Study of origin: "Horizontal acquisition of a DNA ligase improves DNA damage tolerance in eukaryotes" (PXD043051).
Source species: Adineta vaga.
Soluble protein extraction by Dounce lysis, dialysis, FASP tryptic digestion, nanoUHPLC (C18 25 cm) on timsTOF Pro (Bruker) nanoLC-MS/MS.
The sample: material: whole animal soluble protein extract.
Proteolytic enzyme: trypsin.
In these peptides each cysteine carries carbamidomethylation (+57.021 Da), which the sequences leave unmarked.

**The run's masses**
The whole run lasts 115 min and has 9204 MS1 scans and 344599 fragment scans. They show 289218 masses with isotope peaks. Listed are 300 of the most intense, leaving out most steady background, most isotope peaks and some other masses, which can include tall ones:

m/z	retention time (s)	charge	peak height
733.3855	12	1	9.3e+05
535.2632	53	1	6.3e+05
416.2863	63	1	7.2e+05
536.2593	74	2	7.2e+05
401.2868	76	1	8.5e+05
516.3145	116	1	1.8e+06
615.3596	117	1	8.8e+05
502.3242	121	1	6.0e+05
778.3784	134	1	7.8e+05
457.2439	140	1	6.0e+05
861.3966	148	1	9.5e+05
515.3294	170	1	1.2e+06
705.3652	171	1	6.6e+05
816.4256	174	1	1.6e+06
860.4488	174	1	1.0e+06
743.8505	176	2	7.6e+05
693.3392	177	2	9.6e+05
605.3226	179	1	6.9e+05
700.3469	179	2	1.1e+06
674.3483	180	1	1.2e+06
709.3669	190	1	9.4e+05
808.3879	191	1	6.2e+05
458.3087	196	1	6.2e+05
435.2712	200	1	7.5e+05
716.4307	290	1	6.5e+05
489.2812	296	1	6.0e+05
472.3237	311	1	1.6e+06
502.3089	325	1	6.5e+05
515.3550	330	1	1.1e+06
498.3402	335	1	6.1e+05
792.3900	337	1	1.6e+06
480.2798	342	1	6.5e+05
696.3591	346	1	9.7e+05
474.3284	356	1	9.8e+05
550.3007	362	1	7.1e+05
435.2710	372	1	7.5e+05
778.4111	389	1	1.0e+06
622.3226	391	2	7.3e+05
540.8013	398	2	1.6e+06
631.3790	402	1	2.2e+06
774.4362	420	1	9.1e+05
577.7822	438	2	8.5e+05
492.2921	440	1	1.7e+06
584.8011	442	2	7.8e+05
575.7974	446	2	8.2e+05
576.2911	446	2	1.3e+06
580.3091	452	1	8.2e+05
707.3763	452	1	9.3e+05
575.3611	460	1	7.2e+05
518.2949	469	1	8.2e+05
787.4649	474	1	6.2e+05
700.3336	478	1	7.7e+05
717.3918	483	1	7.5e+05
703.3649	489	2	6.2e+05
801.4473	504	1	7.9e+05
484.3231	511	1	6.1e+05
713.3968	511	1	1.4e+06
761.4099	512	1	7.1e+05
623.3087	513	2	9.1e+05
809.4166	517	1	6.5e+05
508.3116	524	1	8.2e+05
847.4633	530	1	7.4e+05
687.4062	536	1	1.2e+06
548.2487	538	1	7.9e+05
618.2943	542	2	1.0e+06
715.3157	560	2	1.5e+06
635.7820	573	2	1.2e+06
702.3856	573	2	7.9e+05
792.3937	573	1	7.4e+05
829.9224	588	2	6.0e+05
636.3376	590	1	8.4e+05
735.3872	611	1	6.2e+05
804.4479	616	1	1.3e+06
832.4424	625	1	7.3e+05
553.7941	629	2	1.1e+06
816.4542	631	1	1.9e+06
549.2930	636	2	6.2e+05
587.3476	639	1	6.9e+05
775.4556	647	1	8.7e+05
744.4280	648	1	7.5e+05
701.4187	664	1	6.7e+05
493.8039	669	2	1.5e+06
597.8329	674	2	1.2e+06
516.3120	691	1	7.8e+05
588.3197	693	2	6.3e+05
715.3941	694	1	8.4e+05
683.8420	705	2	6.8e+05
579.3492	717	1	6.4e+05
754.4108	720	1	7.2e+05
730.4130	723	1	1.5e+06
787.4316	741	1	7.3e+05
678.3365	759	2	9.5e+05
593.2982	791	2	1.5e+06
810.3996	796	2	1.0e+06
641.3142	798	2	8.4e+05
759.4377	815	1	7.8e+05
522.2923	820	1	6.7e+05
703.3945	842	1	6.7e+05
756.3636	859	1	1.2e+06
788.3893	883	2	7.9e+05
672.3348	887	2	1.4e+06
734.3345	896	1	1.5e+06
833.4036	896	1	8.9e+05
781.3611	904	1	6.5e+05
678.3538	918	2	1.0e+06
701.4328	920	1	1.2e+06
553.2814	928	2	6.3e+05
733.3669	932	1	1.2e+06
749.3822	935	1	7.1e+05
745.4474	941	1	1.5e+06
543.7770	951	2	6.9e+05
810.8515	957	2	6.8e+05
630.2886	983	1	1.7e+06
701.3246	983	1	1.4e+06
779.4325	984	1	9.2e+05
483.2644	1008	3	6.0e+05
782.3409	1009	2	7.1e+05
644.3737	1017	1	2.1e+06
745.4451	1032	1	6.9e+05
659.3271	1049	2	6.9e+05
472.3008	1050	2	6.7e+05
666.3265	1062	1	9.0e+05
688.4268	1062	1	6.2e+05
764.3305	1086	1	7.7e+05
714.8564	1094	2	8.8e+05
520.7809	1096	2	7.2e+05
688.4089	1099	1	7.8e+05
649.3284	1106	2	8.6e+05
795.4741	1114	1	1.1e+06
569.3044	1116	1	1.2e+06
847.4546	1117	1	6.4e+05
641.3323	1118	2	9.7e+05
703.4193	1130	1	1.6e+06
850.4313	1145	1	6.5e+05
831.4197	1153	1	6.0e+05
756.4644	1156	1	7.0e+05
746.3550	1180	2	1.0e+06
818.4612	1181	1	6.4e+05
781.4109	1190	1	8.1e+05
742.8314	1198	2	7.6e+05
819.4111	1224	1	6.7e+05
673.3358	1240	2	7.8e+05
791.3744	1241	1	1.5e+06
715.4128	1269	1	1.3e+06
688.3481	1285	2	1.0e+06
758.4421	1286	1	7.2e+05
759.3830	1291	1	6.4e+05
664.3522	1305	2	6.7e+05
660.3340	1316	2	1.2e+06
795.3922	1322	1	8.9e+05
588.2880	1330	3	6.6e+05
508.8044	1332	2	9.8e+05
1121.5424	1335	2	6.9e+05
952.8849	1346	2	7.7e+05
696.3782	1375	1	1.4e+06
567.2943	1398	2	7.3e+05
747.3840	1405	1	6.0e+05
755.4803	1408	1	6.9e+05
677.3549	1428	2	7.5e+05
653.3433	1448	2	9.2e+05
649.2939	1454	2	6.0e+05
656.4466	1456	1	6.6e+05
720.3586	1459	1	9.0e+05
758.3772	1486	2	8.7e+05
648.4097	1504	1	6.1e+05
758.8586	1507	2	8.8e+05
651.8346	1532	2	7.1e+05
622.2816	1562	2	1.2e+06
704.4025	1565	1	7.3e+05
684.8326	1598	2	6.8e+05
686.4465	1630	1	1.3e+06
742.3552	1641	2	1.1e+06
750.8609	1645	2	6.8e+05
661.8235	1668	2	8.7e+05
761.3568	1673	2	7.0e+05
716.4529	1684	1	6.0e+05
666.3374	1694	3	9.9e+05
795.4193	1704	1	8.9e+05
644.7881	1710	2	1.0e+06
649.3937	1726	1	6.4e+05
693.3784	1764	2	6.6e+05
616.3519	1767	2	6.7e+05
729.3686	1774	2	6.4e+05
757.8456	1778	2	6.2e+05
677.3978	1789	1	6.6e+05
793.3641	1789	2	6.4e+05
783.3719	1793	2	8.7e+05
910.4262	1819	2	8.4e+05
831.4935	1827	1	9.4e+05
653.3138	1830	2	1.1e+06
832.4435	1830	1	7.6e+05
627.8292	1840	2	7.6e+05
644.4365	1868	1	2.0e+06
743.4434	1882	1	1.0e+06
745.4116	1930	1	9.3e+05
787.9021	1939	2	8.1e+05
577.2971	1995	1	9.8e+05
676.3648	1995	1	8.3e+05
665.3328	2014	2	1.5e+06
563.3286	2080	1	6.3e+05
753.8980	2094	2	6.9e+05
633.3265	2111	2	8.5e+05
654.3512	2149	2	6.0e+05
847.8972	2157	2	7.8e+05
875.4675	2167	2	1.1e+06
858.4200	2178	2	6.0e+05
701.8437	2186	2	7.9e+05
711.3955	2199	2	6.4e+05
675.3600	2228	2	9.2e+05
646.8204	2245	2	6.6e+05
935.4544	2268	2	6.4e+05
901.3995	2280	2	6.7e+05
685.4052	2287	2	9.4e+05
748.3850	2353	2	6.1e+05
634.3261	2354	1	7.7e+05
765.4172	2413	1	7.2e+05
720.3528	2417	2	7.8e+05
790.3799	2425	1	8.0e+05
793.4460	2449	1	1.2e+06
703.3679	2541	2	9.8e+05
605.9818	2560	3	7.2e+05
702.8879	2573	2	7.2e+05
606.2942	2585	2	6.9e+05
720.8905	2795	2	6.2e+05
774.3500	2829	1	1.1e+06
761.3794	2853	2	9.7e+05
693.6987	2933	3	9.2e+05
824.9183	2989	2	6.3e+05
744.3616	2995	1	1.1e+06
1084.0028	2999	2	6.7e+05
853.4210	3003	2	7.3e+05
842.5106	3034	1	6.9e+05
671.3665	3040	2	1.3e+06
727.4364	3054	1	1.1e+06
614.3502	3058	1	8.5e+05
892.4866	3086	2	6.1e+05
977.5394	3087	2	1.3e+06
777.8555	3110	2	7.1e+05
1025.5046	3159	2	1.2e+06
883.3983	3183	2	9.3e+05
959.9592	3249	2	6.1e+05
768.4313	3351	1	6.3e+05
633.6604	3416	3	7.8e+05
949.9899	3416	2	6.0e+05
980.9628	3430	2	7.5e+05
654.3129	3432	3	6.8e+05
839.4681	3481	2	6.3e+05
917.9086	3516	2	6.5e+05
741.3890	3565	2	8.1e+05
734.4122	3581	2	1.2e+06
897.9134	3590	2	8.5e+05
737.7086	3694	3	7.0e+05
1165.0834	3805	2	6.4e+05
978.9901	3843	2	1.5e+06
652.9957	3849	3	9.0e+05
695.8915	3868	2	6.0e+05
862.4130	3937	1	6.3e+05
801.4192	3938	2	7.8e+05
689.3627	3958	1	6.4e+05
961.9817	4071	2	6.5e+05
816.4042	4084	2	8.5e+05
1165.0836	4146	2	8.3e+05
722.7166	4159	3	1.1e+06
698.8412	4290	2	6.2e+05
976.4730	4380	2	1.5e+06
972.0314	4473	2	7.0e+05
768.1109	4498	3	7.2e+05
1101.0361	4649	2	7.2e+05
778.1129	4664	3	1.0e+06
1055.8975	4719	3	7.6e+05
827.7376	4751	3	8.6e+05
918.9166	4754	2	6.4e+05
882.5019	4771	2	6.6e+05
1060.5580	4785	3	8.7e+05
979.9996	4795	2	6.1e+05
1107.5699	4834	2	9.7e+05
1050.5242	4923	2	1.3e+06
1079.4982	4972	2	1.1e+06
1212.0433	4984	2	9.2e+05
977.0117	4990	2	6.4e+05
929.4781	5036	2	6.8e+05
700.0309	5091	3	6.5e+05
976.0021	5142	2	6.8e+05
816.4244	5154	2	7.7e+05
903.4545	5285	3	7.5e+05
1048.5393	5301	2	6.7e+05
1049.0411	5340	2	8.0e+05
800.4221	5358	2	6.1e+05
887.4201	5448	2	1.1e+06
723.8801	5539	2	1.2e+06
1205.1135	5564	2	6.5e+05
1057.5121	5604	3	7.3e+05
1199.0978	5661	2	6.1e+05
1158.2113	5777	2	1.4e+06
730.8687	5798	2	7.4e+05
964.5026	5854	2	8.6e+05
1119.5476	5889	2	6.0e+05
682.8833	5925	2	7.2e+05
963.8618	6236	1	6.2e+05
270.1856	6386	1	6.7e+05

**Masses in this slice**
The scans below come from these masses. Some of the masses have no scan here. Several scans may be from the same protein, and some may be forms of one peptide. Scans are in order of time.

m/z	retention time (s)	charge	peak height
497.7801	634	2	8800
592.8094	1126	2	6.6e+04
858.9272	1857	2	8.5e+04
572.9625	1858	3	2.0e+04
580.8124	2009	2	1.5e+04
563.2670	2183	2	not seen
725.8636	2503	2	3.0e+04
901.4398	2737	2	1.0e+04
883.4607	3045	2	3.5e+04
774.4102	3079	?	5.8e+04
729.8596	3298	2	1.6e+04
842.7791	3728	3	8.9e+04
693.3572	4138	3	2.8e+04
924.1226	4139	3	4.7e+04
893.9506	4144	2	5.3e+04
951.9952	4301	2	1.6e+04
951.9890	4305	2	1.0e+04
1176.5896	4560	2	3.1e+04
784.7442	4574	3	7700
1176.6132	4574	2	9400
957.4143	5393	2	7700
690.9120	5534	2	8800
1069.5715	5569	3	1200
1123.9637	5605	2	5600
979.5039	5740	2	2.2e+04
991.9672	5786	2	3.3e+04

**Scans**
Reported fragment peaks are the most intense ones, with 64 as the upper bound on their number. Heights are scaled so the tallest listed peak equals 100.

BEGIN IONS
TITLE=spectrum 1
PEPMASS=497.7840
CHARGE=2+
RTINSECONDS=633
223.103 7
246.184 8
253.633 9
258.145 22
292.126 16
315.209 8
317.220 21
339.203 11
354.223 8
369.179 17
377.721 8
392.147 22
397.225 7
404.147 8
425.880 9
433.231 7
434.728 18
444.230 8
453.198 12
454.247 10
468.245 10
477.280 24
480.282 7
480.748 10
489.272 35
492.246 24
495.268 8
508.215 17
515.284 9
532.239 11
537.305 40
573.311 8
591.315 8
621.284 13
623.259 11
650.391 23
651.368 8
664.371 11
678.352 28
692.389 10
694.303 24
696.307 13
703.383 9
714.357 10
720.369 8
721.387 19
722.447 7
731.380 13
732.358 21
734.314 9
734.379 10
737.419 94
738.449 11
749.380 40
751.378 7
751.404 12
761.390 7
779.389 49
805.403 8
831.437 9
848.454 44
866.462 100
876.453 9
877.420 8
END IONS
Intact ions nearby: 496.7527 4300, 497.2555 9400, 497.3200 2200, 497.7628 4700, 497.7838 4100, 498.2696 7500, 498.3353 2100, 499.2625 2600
Marked peaks:
246.18  y2
317.22  y3
480.28  y4
537.31  y5
650.39  y6
737.42  y7
866.46  y8
258.15  b2
515.28  b5
678.35  b6
749.38  b7
848.45  b8
731.38  b7-H2O
732.36  b7-NH3
831.44  b8-NH3
721.39  a7
489.27  p-NH3^2+
Peptide candidates: {"KESIGYAVK": "99%"}

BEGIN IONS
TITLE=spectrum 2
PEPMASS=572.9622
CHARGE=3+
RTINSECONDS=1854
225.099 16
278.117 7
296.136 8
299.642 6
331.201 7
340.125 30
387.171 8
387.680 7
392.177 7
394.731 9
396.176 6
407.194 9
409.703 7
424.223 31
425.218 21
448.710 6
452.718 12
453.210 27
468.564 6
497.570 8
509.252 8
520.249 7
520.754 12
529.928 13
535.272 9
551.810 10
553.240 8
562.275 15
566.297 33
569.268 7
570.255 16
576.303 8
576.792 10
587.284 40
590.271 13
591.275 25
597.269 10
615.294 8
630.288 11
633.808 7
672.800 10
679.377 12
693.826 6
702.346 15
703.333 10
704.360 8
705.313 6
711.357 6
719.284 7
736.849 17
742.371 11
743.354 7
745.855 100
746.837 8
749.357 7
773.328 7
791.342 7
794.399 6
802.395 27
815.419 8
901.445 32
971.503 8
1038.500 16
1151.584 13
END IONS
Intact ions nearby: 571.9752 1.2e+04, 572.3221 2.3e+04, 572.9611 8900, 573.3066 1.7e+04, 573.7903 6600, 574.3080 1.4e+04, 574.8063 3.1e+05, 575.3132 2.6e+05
Marked peaks:
424.22  y3
587.28  y4
901.45  y7
1038.50  y8
1151.58  y9
576.30  y9^2+
633.81  y10^2+
702.35  y11^2+
468.56  y11^3+
745.86  y12^2+
497.57  y12^3+
802.40  y13^2+
566.30  b5
679.38  b6
509.25  b9^2+
704.36  b12^2+
407.19  y3-NH3
570.26  y4-NH3
693.83  y11-NH3^2+
736.85  y12-H2O^2+
225.10  internal SH
340.13  internal SHD
453.21  internal ISHD
Peptide candidates: {"LISHDIHSNIYNYK": "99%"}

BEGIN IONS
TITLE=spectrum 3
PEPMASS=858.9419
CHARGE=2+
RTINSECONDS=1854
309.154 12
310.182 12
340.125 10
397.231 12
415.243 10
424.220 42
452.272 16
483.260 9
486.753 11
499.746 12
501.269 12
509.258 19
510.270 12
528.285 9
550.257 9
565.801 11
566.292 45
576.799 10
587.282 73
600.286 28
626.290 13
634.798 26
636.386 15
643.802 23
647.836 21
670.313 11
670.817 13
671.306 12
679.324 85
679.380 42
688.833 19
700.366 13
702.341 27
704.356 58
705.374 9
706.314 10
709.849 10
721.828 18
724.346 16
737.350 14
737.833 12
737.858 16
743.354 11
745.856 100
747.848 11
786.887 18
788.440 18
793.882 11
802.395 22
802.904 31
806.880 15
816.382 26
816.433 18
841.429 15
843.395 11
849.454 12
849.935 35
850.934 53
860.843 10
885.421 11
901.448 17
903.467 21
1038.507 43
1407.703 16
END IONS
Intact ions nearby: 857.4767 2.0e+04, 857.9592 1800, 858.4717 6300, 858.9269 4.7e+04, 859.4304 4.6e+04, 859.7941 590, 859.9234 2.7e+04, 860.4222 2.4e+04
The same neutral mass as scan 2, in a different charge state and at about the same time. Shared peaks include scan 2's b12^2+, y3, y4, y7, y8, y11^2+, y12^2+ and y13^2+.
Marked peaks:
310.18  y2
424.22  y3
587.28  y4
700.37  y5
901.45  y7
1038.51  y8
702.34  y11^2+
745.86  y12^2+
802.40  y13^2+
566.29  b5
679.38  b6
816.43  b7
903.47  b8
509.26  b9^2+
565.80  b10^2+
1407.70  b12
704.36  b12^2+
737.35  y12-NH3^2+
793.88  y13-NH3^2+
788.44  a7
849.94  p-H2O^2+
340.13  internal SHD
Peptide candidates: {"LISHDIHSNIYNYK": "99%"}

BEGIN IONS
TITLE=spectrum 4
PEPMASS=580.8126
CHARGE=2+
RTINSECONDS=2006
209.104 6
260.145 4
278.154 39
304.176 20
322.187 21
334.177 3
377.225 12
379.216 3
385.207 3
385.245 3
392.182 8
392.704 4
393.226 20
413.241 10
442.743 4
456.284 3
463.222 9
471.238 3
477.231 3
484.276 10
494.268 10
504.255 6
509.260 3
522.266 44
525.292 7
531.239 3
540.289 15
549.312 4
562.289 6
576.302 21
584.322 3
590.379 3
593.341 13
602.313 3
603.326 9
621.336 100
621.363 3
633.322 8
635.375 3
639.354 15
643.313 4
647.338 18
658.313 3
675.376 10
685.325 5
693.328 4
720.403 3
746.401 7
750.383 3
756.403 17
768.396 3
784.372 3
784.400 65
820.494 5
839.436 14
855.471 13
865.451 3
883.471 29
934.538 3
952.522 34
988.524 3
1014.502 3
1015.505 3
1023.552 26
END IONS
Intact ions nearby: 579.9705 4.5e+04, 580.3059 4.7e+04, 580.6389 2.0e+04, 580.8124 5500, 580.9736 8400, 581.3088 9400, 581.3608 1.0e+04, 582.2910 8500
Marked peaks:
278.15  y2
377.23  y3
540.29  y4
639.35  y5
768.40  y6
839.44  y7
952.52  y8
1023.55  y9
209.10  b2
322.19  b3
393.23  b4
522.27  b5
621.34  b6
784.40  b7
392.70  b7^2+
883.47  b8
1014.50  b9
260.15  y2-H2O
750.38  y6-H2O
304.18  b3-H2O
504.26  b5-H2O
603.33  b6-H2O
865.45  b8-H2O
593.34  a6
756.40  a7
855.47  a8
385.21  internal ALAE
392.18  internal EVY
413.24  internal LAEV
463.22  internal AEVY
1015.51  b9 M+1
Peptide candidates: {"HALAEVYVMK": "99%"}

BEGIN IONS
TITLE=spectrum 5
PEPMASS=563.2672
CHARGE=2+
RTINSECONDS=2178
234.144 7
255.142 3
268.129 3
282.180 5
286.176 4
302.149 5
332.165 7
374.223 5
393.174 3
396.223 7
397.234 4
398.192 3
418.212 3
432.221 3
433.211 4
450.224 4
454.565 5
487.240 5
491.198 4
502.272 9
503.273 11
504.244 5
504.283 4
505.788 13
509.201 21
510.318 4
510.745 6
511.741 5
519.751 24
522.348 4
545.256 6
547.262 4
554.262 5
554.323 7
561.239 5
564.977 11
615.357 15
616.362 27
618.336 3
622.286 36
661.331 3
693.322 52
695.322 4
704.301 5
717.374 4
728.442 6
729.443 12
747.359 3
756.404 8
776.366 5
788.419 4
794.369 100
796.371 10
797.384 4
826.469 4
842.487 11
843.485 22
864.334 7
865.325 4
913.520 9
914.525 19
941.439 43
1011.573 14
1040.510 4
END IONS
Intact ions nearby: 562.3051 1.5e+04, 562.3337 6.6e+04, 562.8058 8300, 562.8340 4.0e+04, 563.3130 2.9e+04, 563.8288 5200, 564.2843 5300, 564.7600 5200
Marked peaks:
234.14  y2
509.20  y4
622.29  y5
693.32  y6
794.37  y7
941.44  y8
519.75  y9^2+
433.21  b4
504.24  b5
776.37  y7-H2O
510.75  y9-H2O^2+
554.26  p-H2O^2+
286.18  internal TAL
Peptide candidates: {"SPFTALCDSK": "99%"}

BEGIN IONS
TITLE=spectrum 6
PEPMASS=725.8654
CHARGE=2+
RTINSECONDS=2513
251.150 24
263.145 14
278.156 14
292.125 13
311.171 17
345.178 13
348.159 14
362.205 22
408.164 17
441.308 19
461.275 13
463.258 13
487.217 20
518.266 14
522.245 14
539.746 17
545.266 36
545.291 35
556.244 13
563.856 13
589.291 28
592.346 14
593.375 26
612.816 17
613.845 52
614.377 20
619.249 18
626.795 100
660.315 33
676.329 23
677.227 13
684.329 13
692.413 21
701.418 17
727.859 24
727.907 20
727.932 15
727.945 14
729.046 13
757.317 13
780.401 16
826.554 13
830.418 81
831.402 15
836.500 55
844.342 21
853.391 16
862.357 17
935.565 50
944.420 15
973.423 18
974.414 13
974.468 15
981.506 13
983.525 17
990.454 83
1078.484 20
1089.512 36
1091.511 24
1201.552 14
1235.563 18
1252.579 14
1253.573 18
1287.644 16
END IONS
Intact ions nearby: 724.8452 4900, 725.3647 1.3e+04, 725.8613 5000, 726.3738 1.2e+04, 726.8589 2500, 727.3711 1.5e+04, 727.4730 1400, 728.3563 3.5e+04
Marked peaks:
545.29  y4
660.32  y5
830.42  y7
990.45  y8
1089.51  y9
545.27  y9^2+
1252.58  y10
626.80  y10^2+
676.33  y11^2+
362.21  b3
461.28  b4
522.25  b9^2+
973.42  y8-NH3
487.22  y8-NH3^2+
1235.56  y10-NH3
1253.57  y10 M+1
Peptide candidates: {"VVYVCGLDHFNK": "98%"}

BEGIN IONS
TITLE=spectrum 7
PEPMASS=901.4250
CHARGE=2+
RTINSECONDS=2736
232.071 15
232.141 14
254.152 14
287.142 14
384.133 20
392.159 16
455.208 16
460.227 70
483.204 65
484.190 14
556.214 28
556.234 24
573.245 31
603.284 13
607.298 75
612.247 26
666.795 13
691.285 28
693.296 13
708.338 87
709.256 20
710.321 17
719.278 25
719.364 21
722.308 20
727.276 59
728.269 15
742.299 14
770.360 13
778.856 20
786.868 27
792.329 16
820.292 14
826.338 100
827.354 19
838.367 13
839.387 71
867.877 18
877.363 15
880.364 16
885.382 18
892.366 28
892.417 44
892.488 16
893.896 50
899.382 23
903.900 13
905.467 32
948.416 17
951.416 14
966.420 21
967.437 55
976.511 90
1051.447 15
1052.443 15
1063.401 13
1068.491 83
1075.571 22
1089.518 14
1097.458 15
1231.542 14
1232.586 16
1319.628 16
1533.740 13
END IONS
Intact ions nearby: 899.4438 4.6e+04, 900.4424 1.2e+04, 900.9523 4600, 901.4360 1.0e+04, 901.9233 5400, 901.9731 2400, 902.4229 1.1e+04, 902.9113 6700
Marked peaks: no assignments
Peptide candidates: no peptide assigned

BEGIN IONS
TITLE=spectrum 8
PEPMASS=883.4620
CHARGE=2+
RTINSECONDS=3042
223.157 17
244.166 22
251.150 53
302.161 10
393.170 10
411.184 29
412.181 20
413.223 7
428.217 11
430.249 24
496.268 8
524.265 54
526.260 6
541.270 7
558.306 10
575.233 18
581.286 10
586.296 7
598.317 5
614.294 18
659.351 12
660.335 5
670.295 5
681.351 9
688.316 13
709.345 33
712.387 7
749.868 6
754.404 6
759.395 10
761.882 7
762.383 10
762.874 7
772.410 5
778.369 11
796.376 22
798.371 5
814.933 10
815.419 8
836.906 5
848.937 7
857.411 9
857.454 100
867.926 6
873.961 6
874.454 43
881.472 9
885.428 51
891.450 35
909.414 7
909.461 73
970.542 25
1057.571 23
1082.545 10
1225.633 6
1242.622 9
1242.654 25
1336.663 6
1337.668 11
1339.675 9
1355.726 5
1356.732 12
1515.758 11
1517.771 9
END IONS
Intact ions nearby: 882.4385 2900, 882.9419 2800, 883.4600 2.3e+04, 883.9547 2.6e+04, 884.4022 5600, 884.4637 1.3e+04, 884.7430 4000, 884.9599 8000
Marked peaks: no assignments
Peptide candidates: no reliable match

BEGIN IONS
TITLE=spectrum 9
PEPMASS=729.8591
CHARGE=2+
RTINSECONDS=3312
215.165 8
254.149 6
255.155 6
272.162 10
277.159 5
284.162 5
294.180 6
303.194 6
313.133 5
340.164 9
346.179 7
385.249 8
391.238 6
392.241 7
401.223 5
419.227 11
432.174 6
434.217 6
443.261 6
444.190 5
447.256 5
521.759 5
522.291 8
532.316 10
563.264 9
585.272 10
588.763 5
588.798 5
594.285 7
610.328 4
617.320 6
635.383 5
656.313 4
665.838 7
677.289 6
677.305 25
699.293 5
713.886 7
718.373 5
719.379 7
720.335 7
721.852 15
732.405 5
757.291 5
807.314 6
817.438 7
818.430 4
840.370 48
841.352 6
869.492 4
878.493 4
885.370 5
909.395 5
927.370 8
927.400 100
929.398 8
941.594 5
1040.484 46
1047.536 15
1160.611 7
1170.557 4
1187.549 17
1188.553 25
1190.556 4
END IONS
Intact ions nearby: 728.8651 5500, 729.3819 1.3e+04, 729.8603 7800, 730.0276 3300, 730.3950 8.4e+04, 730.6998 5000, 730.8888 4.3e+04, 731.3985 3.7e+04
Marked peaks:
434.22  y3
563.26  y4
677.31  y5
840.37  y6
927.40  y7
1040.48  y8
1187.55  y9
594.29  y9^2+
272.16  b3
419.23  b4
532.32  b5
909.40  y7-H2O
585.27  y9-H2O^2+
254.15  b3-H2O
401.22  b4-H2O
1188.55  y9 M+1
Peptide candidates: {"ASIFLSYNECVR": "99%"}

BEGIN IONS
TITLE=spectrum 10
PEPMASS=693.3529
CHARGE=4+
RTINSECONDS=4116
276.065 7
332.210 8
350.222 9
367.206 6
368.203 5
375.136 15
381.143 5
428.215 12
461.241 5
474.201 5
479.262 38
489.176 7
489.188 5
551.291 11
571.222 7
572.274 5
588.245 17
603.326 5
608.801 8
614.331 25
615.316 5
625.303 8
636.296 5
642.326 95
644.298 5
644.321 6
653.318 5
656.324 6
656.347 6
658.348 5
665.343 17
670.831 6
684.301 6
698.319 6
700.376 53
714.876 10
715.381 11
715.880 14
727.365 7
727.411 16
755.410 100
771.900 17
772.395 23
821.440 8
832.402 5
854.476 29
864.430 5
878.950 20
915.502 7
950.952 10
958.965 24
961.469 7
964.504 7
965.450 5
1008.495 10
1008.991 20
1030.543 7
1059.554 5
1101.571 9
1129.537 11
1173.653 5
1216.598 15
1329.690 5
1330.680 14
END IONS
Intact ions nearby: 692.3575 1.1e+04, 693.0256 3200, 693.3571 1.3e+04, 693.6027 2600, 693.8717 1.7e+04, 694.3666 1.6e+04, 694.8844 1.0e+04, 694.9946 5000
Marked peaks: no assignments
Peptide candidates: not identified

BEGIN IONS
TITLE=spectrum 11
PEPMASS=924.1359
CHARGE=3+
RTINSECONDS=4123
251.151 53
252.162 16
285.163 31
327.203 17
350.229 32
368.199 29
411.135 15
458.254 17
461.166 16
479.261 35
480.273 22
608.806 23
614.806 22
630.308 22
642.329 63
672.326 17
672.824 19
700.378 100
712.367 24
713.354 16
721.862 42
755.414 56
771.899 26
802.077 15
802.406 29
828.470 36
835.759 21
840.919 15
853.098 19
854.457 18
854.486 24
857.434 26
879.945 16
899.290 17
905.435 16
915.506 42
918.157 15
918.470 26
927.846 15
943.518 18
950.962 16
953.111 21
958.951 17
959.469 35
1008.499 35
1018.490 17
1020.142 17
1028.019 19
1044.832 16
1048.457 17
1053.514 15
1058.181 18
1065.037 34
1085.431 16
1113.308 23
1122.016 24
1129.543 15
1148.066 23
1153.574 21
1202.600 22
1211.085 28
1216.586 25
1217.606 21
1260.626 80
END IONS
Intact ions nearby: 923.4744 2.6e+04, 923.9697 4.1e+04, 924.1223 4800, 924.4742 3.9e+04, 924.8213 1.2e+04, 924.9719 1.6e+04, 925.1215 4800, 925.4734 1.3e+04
Marked peaks: no assignments
Peptide candidates: not identified

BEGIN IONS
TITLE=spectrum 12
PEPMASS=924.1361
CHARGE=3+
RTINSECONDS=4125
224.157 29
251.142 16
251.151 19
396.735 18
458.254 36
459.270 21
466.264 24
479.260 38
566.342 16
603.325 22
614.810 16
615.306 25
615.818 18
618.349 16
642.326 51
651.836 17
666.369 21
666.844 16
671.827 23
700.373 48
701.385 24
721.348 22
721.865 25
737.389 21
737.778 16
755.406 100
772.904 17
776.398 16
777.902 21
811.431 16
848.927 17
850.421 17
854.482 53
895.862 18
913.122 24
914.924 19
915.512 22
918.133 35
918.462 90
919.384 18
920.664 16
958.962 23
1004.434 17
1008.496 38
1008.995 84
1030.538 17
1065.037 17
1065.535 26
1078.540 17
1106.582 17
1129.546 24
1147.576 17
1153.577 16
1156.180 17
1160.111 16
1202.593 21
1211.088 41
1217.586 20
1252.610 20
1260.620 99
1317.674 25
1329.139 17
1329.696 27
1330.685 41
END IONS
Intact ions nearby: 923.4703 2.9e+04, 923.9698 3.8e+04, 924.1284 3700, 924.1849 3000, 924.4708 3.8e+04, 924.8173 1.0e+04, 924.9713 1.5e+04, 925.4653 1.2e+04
Marked peaks: no assignments
Peptide candidates: no reliable match

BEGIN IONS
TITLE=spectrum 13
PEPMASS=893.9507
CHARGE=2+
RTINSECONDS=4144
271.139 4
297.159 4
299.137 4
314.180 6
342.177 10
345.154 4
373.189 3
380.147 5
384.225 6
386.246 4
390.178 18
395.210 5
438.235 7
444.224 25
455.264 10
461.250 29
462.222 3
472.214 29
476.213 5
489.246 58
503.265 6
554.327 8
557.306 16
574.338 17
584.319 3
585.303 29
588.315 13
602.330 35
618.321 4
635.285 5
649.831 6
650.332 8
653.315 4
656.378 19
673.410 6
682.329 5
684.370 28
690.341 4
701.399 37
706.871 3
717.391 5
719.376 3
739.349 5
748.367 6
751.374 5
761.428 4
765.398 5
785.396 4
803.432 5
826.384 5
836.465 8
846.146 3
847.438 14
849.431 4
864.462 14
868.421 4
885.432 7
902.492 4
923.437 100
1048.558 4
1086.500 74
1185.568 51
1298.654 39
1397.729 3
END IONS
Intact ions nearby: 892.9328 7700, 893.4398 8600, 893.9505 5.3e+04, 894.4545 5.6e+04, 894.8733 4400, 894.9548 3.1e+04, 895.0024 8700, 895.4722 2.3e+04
Marked peaks:
682.33  y5
739.35  y6
826.38  y7
923.44  y8
462.22  y8^2+
1086.50  y9
1185.57  y10
1298.65  y11
649.83  y11^2+
1397.73  y12
390.18  b4
489.25  b5
602.33  b6
701.40  b7
864.46  b8
584.32  b6-H2O
585.30  b6-NH3
684.37  b7-NH3
847.44  b8-NH3
461.25  a5
574.34  a6
836.47  a8
885.43  p-NH3^2+
271.14  internal GNV
342.18  internal AGNV
345.15  internal GTW
384.23  internal GNVI
650.33  y11^2+ M+1
Peptide candidates: {"FAGNVIVYPSGTWYGR": "99%"}

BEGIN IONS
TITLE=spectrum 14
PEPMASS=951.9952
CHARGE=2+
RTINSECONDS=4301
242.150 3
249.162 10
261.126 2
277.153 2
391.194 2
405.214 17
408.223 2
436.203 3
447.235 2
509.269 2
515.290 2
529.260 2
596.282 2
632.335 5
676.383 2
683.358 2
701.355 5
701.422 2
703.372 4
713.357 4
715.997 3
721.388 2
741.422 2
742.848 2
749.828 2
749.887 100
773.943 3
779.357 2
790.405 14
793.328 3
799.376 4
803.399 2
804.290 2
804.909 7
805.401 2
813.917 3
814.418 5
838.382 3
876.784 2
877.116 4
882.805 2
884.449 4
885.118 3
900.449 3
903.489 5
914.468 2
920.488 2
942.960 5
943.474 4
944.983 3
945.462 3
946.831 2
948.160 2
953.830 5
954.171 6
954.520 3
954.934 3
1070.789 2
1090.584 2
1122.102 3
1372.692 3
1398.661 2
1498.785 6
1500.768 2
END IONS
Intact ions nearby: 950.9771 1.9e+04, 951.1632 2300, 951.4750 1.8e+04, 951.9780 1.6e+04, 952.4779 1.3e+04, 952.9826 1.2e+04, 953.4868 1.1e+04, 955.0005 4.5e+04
Marked peaks:
391.19  y3
632.34  y5
703.37  y6
790.41  y7
903.49  y8
701.36  y12^2+
1498.79  y13
749.89  y13^2+
813.92  y14^2+
277.15  b2
405.21  b3
713.36  b6
814.42  b7
804.91  y14-H2O^2+
805.40  y14-NH3^2+
249.16  a2
943.47  p-NH3^2+
242.15  internal LQ
596.28  internal PPNTW
Peptide candidates: {"YLQPPNTWISAQLESR": "99%"}

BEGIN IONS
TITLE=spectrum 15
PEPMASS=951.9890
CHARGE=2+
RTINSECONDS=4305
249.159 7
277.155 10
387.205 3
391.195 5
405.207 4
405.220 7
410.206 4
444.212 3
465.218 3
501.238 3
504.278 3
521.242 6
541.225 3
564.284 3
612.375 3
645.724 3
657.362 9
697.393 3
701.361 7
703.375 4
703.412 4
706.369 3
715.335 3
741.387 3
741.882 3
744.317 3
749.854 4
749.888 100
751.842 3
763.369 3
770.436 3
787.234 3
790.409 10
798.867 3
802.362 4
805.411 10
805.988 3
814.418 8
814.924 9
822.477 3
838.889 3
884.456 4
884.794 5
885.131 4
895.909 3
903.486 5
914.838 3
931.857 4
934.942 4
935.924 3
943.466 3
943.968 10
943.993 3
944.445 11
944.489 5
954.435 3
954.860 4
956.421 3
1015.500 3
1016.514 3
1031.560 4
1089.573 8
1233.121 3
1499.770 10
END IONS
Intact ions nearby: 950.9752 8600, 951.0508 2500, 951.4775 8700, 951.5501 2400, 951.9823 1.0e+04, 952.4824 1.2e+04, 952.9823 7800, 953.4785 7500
Same precursor as scan 14 and at about the same time. Recurring here: that scan's b2, b7, y3, y6, y7, y8, y12^2+ and y13^2+.
Marked peaks:
391.20  y3
504.28  y4
703.38  y6
790.41  y7
903.49  y8
1089.57  y9
701.36  y12^2+
749.89  y13^2+
277.16  b2
814.42  b7
805.41  y14-NH3^2+
387.21  b3-H2O
249.16  a2
943.47  p-NH3^2+
410.21  internal PPNT
Peptide candidates: {"YLQPPNTWISAQLESR": "99%"}

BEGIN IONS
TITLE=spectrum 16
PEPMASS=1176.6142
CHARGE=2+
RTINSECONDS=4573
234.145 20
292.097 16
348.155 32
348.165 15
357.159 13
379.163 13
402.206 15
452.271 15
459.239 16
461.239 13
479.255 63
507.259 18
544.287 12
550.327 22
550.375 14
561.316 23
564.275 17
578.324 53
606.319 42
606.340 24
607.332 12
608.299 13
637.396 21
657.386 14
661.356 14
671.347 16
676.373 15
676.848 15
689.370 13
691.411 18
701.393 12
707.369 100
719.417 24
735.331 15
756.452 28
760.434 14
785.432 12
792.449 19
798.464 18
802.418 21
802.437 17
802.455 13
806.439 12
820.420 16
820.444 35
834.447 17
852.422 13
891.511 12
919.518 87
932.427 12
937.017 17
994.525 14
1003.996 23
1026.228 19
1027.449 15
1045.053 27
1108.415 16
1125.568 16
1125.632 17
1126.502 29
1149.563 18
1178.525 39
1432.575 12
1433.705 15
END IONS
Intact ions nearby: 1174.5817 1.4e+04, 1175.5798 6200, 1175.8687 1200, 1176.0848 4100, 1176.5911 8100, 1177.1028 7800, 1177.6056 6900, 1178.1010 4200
Marked peaks: no assignments
Peptide candidates: no reliable match

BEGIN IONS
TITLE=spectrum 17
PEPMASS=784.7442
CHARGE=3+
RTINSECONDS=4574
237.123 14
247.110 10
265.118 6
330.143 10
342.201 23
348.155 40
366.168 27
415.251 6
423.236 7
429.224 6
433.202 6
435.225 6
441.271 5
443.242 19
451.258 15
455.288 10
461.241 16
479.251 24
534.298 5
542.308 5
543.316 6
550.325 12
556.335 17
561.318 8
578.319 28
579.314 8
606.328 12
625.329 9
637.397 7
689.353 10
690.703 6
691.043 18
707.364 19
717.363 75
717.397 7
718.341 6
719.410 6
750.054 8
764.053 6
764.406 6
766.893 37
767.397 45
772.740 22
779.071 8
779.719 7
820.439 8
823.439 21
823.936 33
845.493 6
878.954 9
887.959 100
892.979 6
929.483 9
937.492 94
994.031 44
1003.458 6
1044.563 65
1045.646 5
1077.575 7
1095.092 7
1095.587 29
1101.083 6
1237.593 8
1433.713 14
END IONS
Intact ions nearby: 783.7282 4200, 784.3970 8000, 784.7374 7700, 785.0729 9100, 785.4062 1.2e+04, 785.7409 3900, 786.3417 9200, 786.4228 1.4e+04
Marked peaks: no assignments
Peptide candidates: unassigned

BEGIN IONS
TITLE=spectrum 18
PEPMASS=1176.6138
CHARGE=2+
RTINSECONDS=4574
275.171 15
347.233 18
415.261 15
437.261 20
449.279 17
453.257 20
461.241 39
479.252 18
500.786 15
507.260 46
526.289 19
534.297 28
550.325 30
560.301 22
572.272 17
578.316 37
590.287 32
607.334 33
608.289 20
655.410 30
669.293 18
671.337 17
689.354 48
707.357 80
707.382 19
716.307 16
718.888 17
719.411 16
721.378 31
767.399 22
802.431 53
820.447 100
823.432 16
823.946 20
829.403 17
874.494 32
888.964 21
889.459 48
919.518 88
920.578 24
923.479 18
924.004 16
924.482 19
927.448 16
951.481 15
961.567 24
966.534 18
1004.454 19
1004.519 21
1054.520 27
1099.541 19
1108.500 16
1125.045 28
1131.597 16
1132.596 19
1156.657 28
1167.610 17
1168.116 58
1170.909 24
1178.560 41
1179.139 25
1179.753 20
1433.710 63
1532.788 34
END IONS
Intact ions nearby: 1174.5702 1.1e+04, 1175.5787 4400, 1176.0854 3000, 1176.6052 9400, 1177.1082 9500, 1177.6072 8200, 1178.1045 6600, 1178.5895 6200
Marked peaks: no assignments
Peptide candidates: unidentified

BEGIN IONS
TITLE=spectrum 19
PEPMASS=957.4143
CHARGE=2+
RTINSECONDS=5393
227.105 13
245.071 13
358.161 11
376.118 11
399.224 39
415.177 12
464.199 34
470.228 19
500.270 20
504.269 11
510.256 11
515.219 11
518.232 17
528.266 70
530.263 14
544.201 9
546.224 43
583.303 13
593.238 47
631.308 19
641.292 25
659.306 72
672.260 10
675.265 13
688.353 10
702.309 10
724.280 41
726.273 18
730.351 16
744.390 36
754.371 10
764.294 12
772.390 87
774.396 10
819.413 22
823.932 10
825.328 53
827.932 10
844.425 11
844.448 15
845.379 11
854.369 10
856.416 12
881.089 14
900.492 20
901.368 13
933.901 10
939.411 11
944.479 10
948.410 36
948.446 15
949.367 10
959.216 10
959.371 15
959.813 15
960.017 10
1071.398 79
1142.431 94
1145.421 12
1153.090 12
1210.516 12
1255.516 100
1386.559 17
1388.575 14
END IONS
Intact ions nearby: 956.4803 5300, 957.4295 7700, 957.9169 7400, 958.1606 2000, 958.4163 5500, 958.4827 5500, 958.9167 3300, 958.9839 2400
Marked peaks:
464.20  y4
593.24  y5
724.28  y6
825.33  y7
1071.40  y9
1142.43  y10
1255.52  y11
1386.56  y12
399.22  b4
528.27  b5
659.31  b6
772.39  b7
510.26  b5-H2O
641.29  b6-H2O
500.27  a5
631.31  a6
744.39  a7
948.41  p-H2O^2+
358.16  internal LDE
376.12  internal DEM
Peptide candidates: {"IGLDEMLADMTMEDSDK": "99%"}

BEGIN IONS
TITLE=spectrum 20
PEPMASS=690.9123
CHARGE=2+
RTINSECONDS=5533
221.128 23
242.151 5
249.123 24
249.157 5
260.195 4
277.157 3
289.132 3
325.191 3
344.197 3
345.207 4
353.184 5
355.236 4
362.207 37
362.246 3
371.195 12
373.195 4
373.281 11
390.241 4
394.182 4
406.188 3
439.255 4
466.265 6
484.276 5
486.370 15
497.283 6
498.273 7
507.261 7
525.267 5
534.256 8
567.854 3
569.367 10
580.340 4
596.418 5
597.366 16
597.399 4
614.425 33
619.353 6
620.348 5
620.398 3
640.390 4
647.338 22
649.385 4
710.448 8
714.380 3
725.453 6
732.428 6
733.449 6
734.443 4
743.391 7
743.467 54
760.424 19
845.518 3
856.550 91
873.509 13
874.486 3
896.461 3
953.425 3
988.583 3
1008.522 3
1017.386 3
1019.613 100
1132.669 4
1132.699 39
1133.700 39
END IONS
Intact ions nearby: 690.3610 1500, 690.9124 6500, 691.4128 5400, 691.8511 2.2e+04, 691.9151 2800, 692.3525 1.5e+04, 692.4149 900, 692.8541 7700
Marked peaks:
260.20  y2
373.28  y3
486.37  y4
614.43  y5
743.47  y6
856.55  y7
1019.61  y8
1132.70  y9
640.39  y10^2+
249.12  b2
362.21  b3
525.27  b4
597.40  y5-NH3
725.45  y6-H2O
344.20  b3-H2O
507.26  b4-H2O
620.35  b5-H2O
221.13  a2
242.15  internal QL
277.16  internal LY
353.18  internal LEQ-H2O
355.24  internal QLL
371.20  internal LEQ
390.24  internal LYL
484.28  internal LEQL
534.26  internal YLEQ
1133.70  y9 M+1
Peptide candidates: {"TFLYLEQLLLK": "99%"}

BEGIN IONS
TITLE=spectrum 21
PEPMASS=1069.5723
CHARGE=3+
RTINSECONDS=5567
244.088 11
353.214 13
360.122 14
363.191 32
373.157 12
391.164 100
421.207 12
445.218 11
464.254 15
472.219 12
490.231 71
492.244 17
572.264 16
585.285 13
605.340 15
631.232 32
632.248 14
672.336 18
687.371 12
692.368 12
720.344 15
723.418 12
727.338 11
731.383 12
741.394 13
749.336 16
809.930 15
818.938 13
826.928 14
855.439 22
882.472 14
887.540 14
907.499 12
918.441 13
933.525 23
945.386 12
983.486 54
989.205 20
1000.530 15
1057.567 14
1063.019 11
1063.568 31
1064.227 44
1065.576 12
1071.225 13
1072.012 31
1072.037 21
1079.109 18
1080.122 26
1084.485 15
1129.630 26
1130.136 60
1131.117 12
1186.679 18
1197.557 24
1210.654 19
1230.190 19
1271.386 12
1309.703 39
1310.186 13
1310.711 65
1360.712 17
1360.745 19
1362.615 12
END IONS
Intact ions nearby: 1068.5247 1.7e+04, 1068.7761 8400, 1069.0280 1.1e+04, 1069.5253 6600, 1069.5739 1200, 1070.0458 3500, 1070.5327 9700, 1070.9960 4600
Marked peaks:
363.19  y3
741.39  y6
855.44  y7
605.34  y10^2+
1079.11  y18^2+
1129.63  y19^2+
1309.70  y22^2+
244.09  b2
391.16  b3
490.23  b4
749.34  b6
882.47  b15^2+
373.16  b3-H2O
472.22  b4-H2O
572.26  b5-NH3
1063.57  p-H2O^3+
1130.14  y19^2+ M+1
Peptide candidates: {"ENFVVCSITYKPLIVAYLIKNQLHSEK": "90%"}

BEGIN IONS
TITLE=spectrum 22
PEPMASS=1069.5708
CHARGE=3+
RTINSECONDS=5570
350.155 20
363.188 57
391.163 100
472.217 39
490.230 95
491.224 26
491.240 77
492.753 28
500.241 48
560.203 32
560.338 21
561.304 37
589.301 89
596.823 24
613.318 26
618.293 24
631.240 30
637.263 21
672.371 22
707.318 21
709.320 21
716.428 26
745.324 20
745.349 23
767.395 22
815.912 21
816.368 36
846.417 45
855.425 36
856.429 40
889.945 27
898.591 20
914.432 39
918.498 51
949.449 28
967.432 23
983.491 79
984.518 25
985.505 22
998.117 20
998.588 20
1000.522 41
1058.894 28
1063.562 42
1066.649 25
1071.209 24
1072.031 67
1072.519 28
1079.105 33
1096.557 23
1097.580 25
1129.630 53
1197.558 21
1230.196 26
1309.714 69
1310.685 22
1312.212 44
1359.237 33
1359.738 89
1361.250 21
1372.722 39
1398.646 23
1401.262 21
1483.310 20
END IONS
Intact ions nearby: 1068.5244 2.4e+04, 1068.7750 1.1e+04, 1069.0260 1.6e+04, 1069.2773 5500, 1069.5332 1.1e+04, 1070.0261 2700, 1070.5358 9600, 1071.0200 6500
The same precursor as scan 21 and at about the same time. Shared peaks include scan 21's b3, b4, y3, y7, y18^2+, y19^2+ and y22^2+.
Marked peaks:
363.19  y3
500.24  y4
613.32  y5
855.43  y7
1372.72  y11
1079.11  y18^2+
1129.63  y19^2+
1309.71  y22^2+
1359.24  y23^2+
391.16  b3
490.23  b4
589.30  b5
949.45  b8
596.82  y10-NH3^2+
472.22  b4-H2O
767.40  b13-H2O^2+
1063.56  p-H2O^3+
1359.74  y23^2+ M+1
Peptide candidates: {"ENFVVCSITYKPLIVAYLIKNQLHSEK": "90%"}

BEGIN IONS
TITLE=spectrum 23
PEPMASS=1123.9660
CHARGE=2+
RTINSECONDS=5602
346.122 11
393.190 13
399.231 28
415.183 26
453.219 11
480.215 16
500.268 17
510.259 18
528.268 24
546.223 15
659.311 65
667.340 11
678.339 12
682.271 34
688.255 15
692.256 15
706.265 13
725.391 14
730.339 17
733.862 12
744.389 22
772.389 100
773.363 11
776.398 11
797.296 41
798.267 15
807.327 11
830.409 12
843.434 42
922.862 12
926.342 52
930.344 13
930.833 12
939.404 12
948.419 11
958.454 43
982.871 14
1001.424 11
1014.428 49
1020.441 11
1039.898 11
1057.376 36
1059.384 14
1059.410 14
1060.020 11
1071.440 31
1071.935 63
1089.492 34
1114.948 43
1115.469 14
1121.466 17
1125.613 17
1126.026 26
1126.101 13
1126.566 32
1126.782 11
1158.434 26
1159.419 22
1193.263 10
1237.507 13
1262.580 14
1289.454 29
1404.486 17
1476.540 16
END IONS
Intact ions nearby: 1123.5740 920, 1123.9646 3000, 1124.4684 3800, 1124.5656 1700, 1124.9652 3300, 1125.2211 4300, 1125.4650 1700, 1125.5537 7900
Against scan 19, this peptide measures about 333.10 Da heavier. Recurring here: that scan's b4, b5, b6 and b7. Moved by the same mass: that scan's y4 to 797.30 (y7 here), y5 to 926.34 (y8 here), y6 to 1057.38 (y9 here), y7 to 1158.43 (y10 here), y9 to 1404.49 (y12 here).
Marked peaks:
480.22  y4
682.27  y6
797.30  y7
926.34  y8
1057.38  y9
1158.43  y10
1289.45  y11
1404.49  y12
399.23  b4
528.27  b5
659.31  b6
772.39  b7
843.43  b8
958.45  b9
1089.49  b10
948.42  b17^2+
510.26  b5-H2O
939.40  b17-H2O^2+
1114.95  p-H2O^2+
1115.47  p-NH3^2+
415.18  internal GLDE
Peptide candidates: {"IGLDEMLADMTMEDSDKM(ox)DA": "99%"}

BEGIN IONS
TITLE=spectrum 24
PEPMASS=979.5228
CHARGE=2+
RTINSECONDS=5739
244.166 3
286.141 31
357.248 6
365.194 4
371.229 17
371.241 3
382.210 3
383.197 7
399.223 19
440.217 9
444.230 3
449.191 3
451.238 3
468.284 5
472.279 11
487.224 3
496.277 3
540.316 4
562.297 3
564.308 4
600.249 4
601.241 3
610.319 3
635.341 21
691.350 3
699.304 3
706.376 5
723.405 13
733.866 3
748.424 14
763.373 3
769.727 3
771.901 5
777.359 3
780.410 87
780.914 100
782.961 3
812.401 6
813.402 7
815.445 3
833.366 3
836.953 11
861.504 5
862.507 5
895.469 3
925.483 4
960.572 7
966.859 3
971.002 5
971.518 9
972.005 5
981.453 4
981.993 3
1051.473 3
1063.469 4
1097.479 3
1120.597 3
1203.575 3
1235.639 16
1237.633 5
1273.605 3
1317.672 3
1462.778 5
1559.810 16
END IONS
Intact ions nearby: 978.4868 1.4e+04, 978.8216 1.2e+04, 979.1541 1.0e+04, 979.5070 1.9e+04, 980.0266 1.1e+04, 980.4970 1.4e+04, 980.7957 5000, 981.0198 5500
Marked peaks:
244.17  y2
357.25  y3
472.28  y4
635.34  y5
748.42  y6
861.50  y7
960.57  y8
1120.60  y9
1235.64  y10
1462.78  y12
1559.81  y13
780.41  y13^2+
836.95  y14^2+
286.14  b3
399.22  b4
496.28  b5
610.32  b6
723.41  b7
771.90  y13-NH3^2+
706.38  b7-NH3
371.23  a4
468.28  a5
971.00  p-NH3^2+
440.22  internal DIPN
600.25  internal PNIDC
780.91  y13^2+ M+1
862.51  y7 M+1
Peptide candidates: {"GIDIPNIDCVILYDLPK": "99%"}

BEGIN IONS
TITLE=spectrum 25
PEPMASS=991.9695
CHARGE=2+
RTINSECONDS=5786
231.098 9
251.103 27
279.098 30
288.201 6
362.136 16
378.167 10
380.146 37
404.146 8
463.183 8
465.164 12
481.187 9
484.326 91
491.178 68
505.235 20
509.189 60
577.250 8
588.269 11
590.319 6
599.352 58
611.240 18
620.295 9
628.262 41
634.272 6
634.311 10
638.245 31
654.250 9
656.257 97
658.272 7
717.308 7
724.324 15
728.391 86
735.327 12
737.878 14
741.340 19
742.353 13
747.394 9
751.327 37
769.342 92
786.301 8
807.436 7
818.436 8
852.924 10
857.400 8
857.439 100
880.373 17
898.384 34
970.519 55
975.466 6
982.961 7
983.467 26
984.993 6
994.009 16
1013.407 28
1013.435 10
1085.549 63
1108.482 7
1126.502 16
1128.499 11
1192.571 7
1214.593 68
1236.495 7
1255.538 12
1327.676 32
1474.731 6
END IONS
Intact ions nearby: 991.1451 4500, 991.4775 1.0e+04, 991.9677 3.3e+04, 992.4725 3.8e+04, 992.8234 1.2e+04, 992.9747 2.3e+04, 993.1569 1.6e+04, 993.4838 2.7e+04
Marked peaks:
288.20  y2
484.33  y4
599.35  y5
728.39  y6
857.44  y7
970.52  y8
1085.55  y9
1214.59  y10
1327.68  y11
737.88  y12^2+
852.92  y14^2+
279.10  b2
380.15  b3
509.19  b4
656.26  b5
769.34  b6
898.38  b7
1013.41  b8
1126.50  b9
1255.54  b10
362.14  b3-H2O
491.18  b4-H2O
638.25  b5-H2O
751.33  b6-H2O
880.37  b7-H2O
1108.48  b9-H2O
251.10  a2
628.26  a5
982.96  p-H2O^2+
231.10  internal TE
378.17  internal TEF
Peptide candidates: {"DYTEFLEDLEEDPVLR": "99%"}

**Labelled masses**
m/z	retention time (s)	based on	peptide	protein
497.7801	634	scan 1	KESIGYAVK	ATP-dependent RNA helicase (A0A814NVP5)
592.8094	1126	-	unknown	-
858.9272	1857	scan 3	LISHDIHSNIYNYK	60S ribosomal export protein NMD3 (A0A814L702)
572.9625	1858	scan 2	LISHDIHSNIYNYK	60S ribosomal export protein NMD3 (A0A814L702)
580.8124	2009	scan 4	HALAEVYVMK	60S ribosomal export protein NMD3 (A0A814L702)
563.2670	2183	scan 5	SPFTALCDSK	60S ribosomal export protein NMD3 (A0A814L702)
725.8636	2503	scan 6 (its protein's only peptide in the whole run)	VVYVCGLDHFNK	Cytidyltransferase-like domain-containing protein (A0A815IPP6) (rests on one peptide)
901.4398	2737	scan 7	unknown	-
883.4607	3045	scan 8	unknown	-
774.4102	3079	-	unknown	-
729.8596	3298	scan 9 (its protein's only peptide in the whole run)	ASIFLSYNECVR	Uncharacterized protein (A0A813V6S9) (rests on one peptide)
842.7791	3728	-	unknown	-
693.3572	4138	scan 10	unknown	-
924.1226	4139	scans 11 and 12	unknown	-
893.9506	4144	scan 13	FAGNVIVYPSGTWYGR	ATP-dependent RNA helicase (A0A814NVP5)
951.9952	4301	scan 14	YLQPPNTWISAQLESR	60S ribosomal export protein NMD3 (A0A814L702)
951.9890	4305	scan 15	YLQPPNTWISAQLESR	60S ribosomal export protein NMD3 (A0A814L702)
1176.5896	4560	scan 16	unknown	-
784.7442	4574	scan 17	unknown	-
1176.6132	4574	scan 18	unknown	-
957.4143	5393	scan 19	IGLDEMLADMTMEDSDK	60S ribosomal export protein NMD3 (A0A814L702)
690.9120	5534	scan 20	TFLYLEQLLLK	a variant or close relative of 60S ribosomal export protein NMD3 (A0A814L702)
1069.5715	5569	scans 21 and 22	ENFVVCSITYKPLIVAYLIKNQLHSEK	ATP-dependent RNA helicase (A0A814NVP5)
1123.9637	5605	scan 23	IGLDEMLADMTMEDSDKM(ox)DA	60S ribosomal export protein NMD3 (A0A814L702)
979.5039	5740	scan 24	GIDIPNIDCVILYDLPK	ATP-dependent RNA helicase (A0A814NVP5)
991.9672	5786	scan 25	DYTEFLEDLEEDPVLR	60S ribosomal export protein NMD3 (A0A814L702)

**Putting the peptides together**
- Scans 1, 13, 21, 22 and 24: 4 peptides of ATP-dependent RNA helicase (BJG266_LOCUS21226, A0A814NVP5, Adineta steineri). These scans cover residues 314-340, 404-420, 570-578 and 717-732 of its 768 residues.
- Scans 2, 3, 4, 5, 14, 15, 19, 20, 23 and 25: 8 peptides of 60S ribosomal export protein NMD3 (EDS130_LOCUS14953, A0A814L702, Adineta ricciae) or of its close relatives.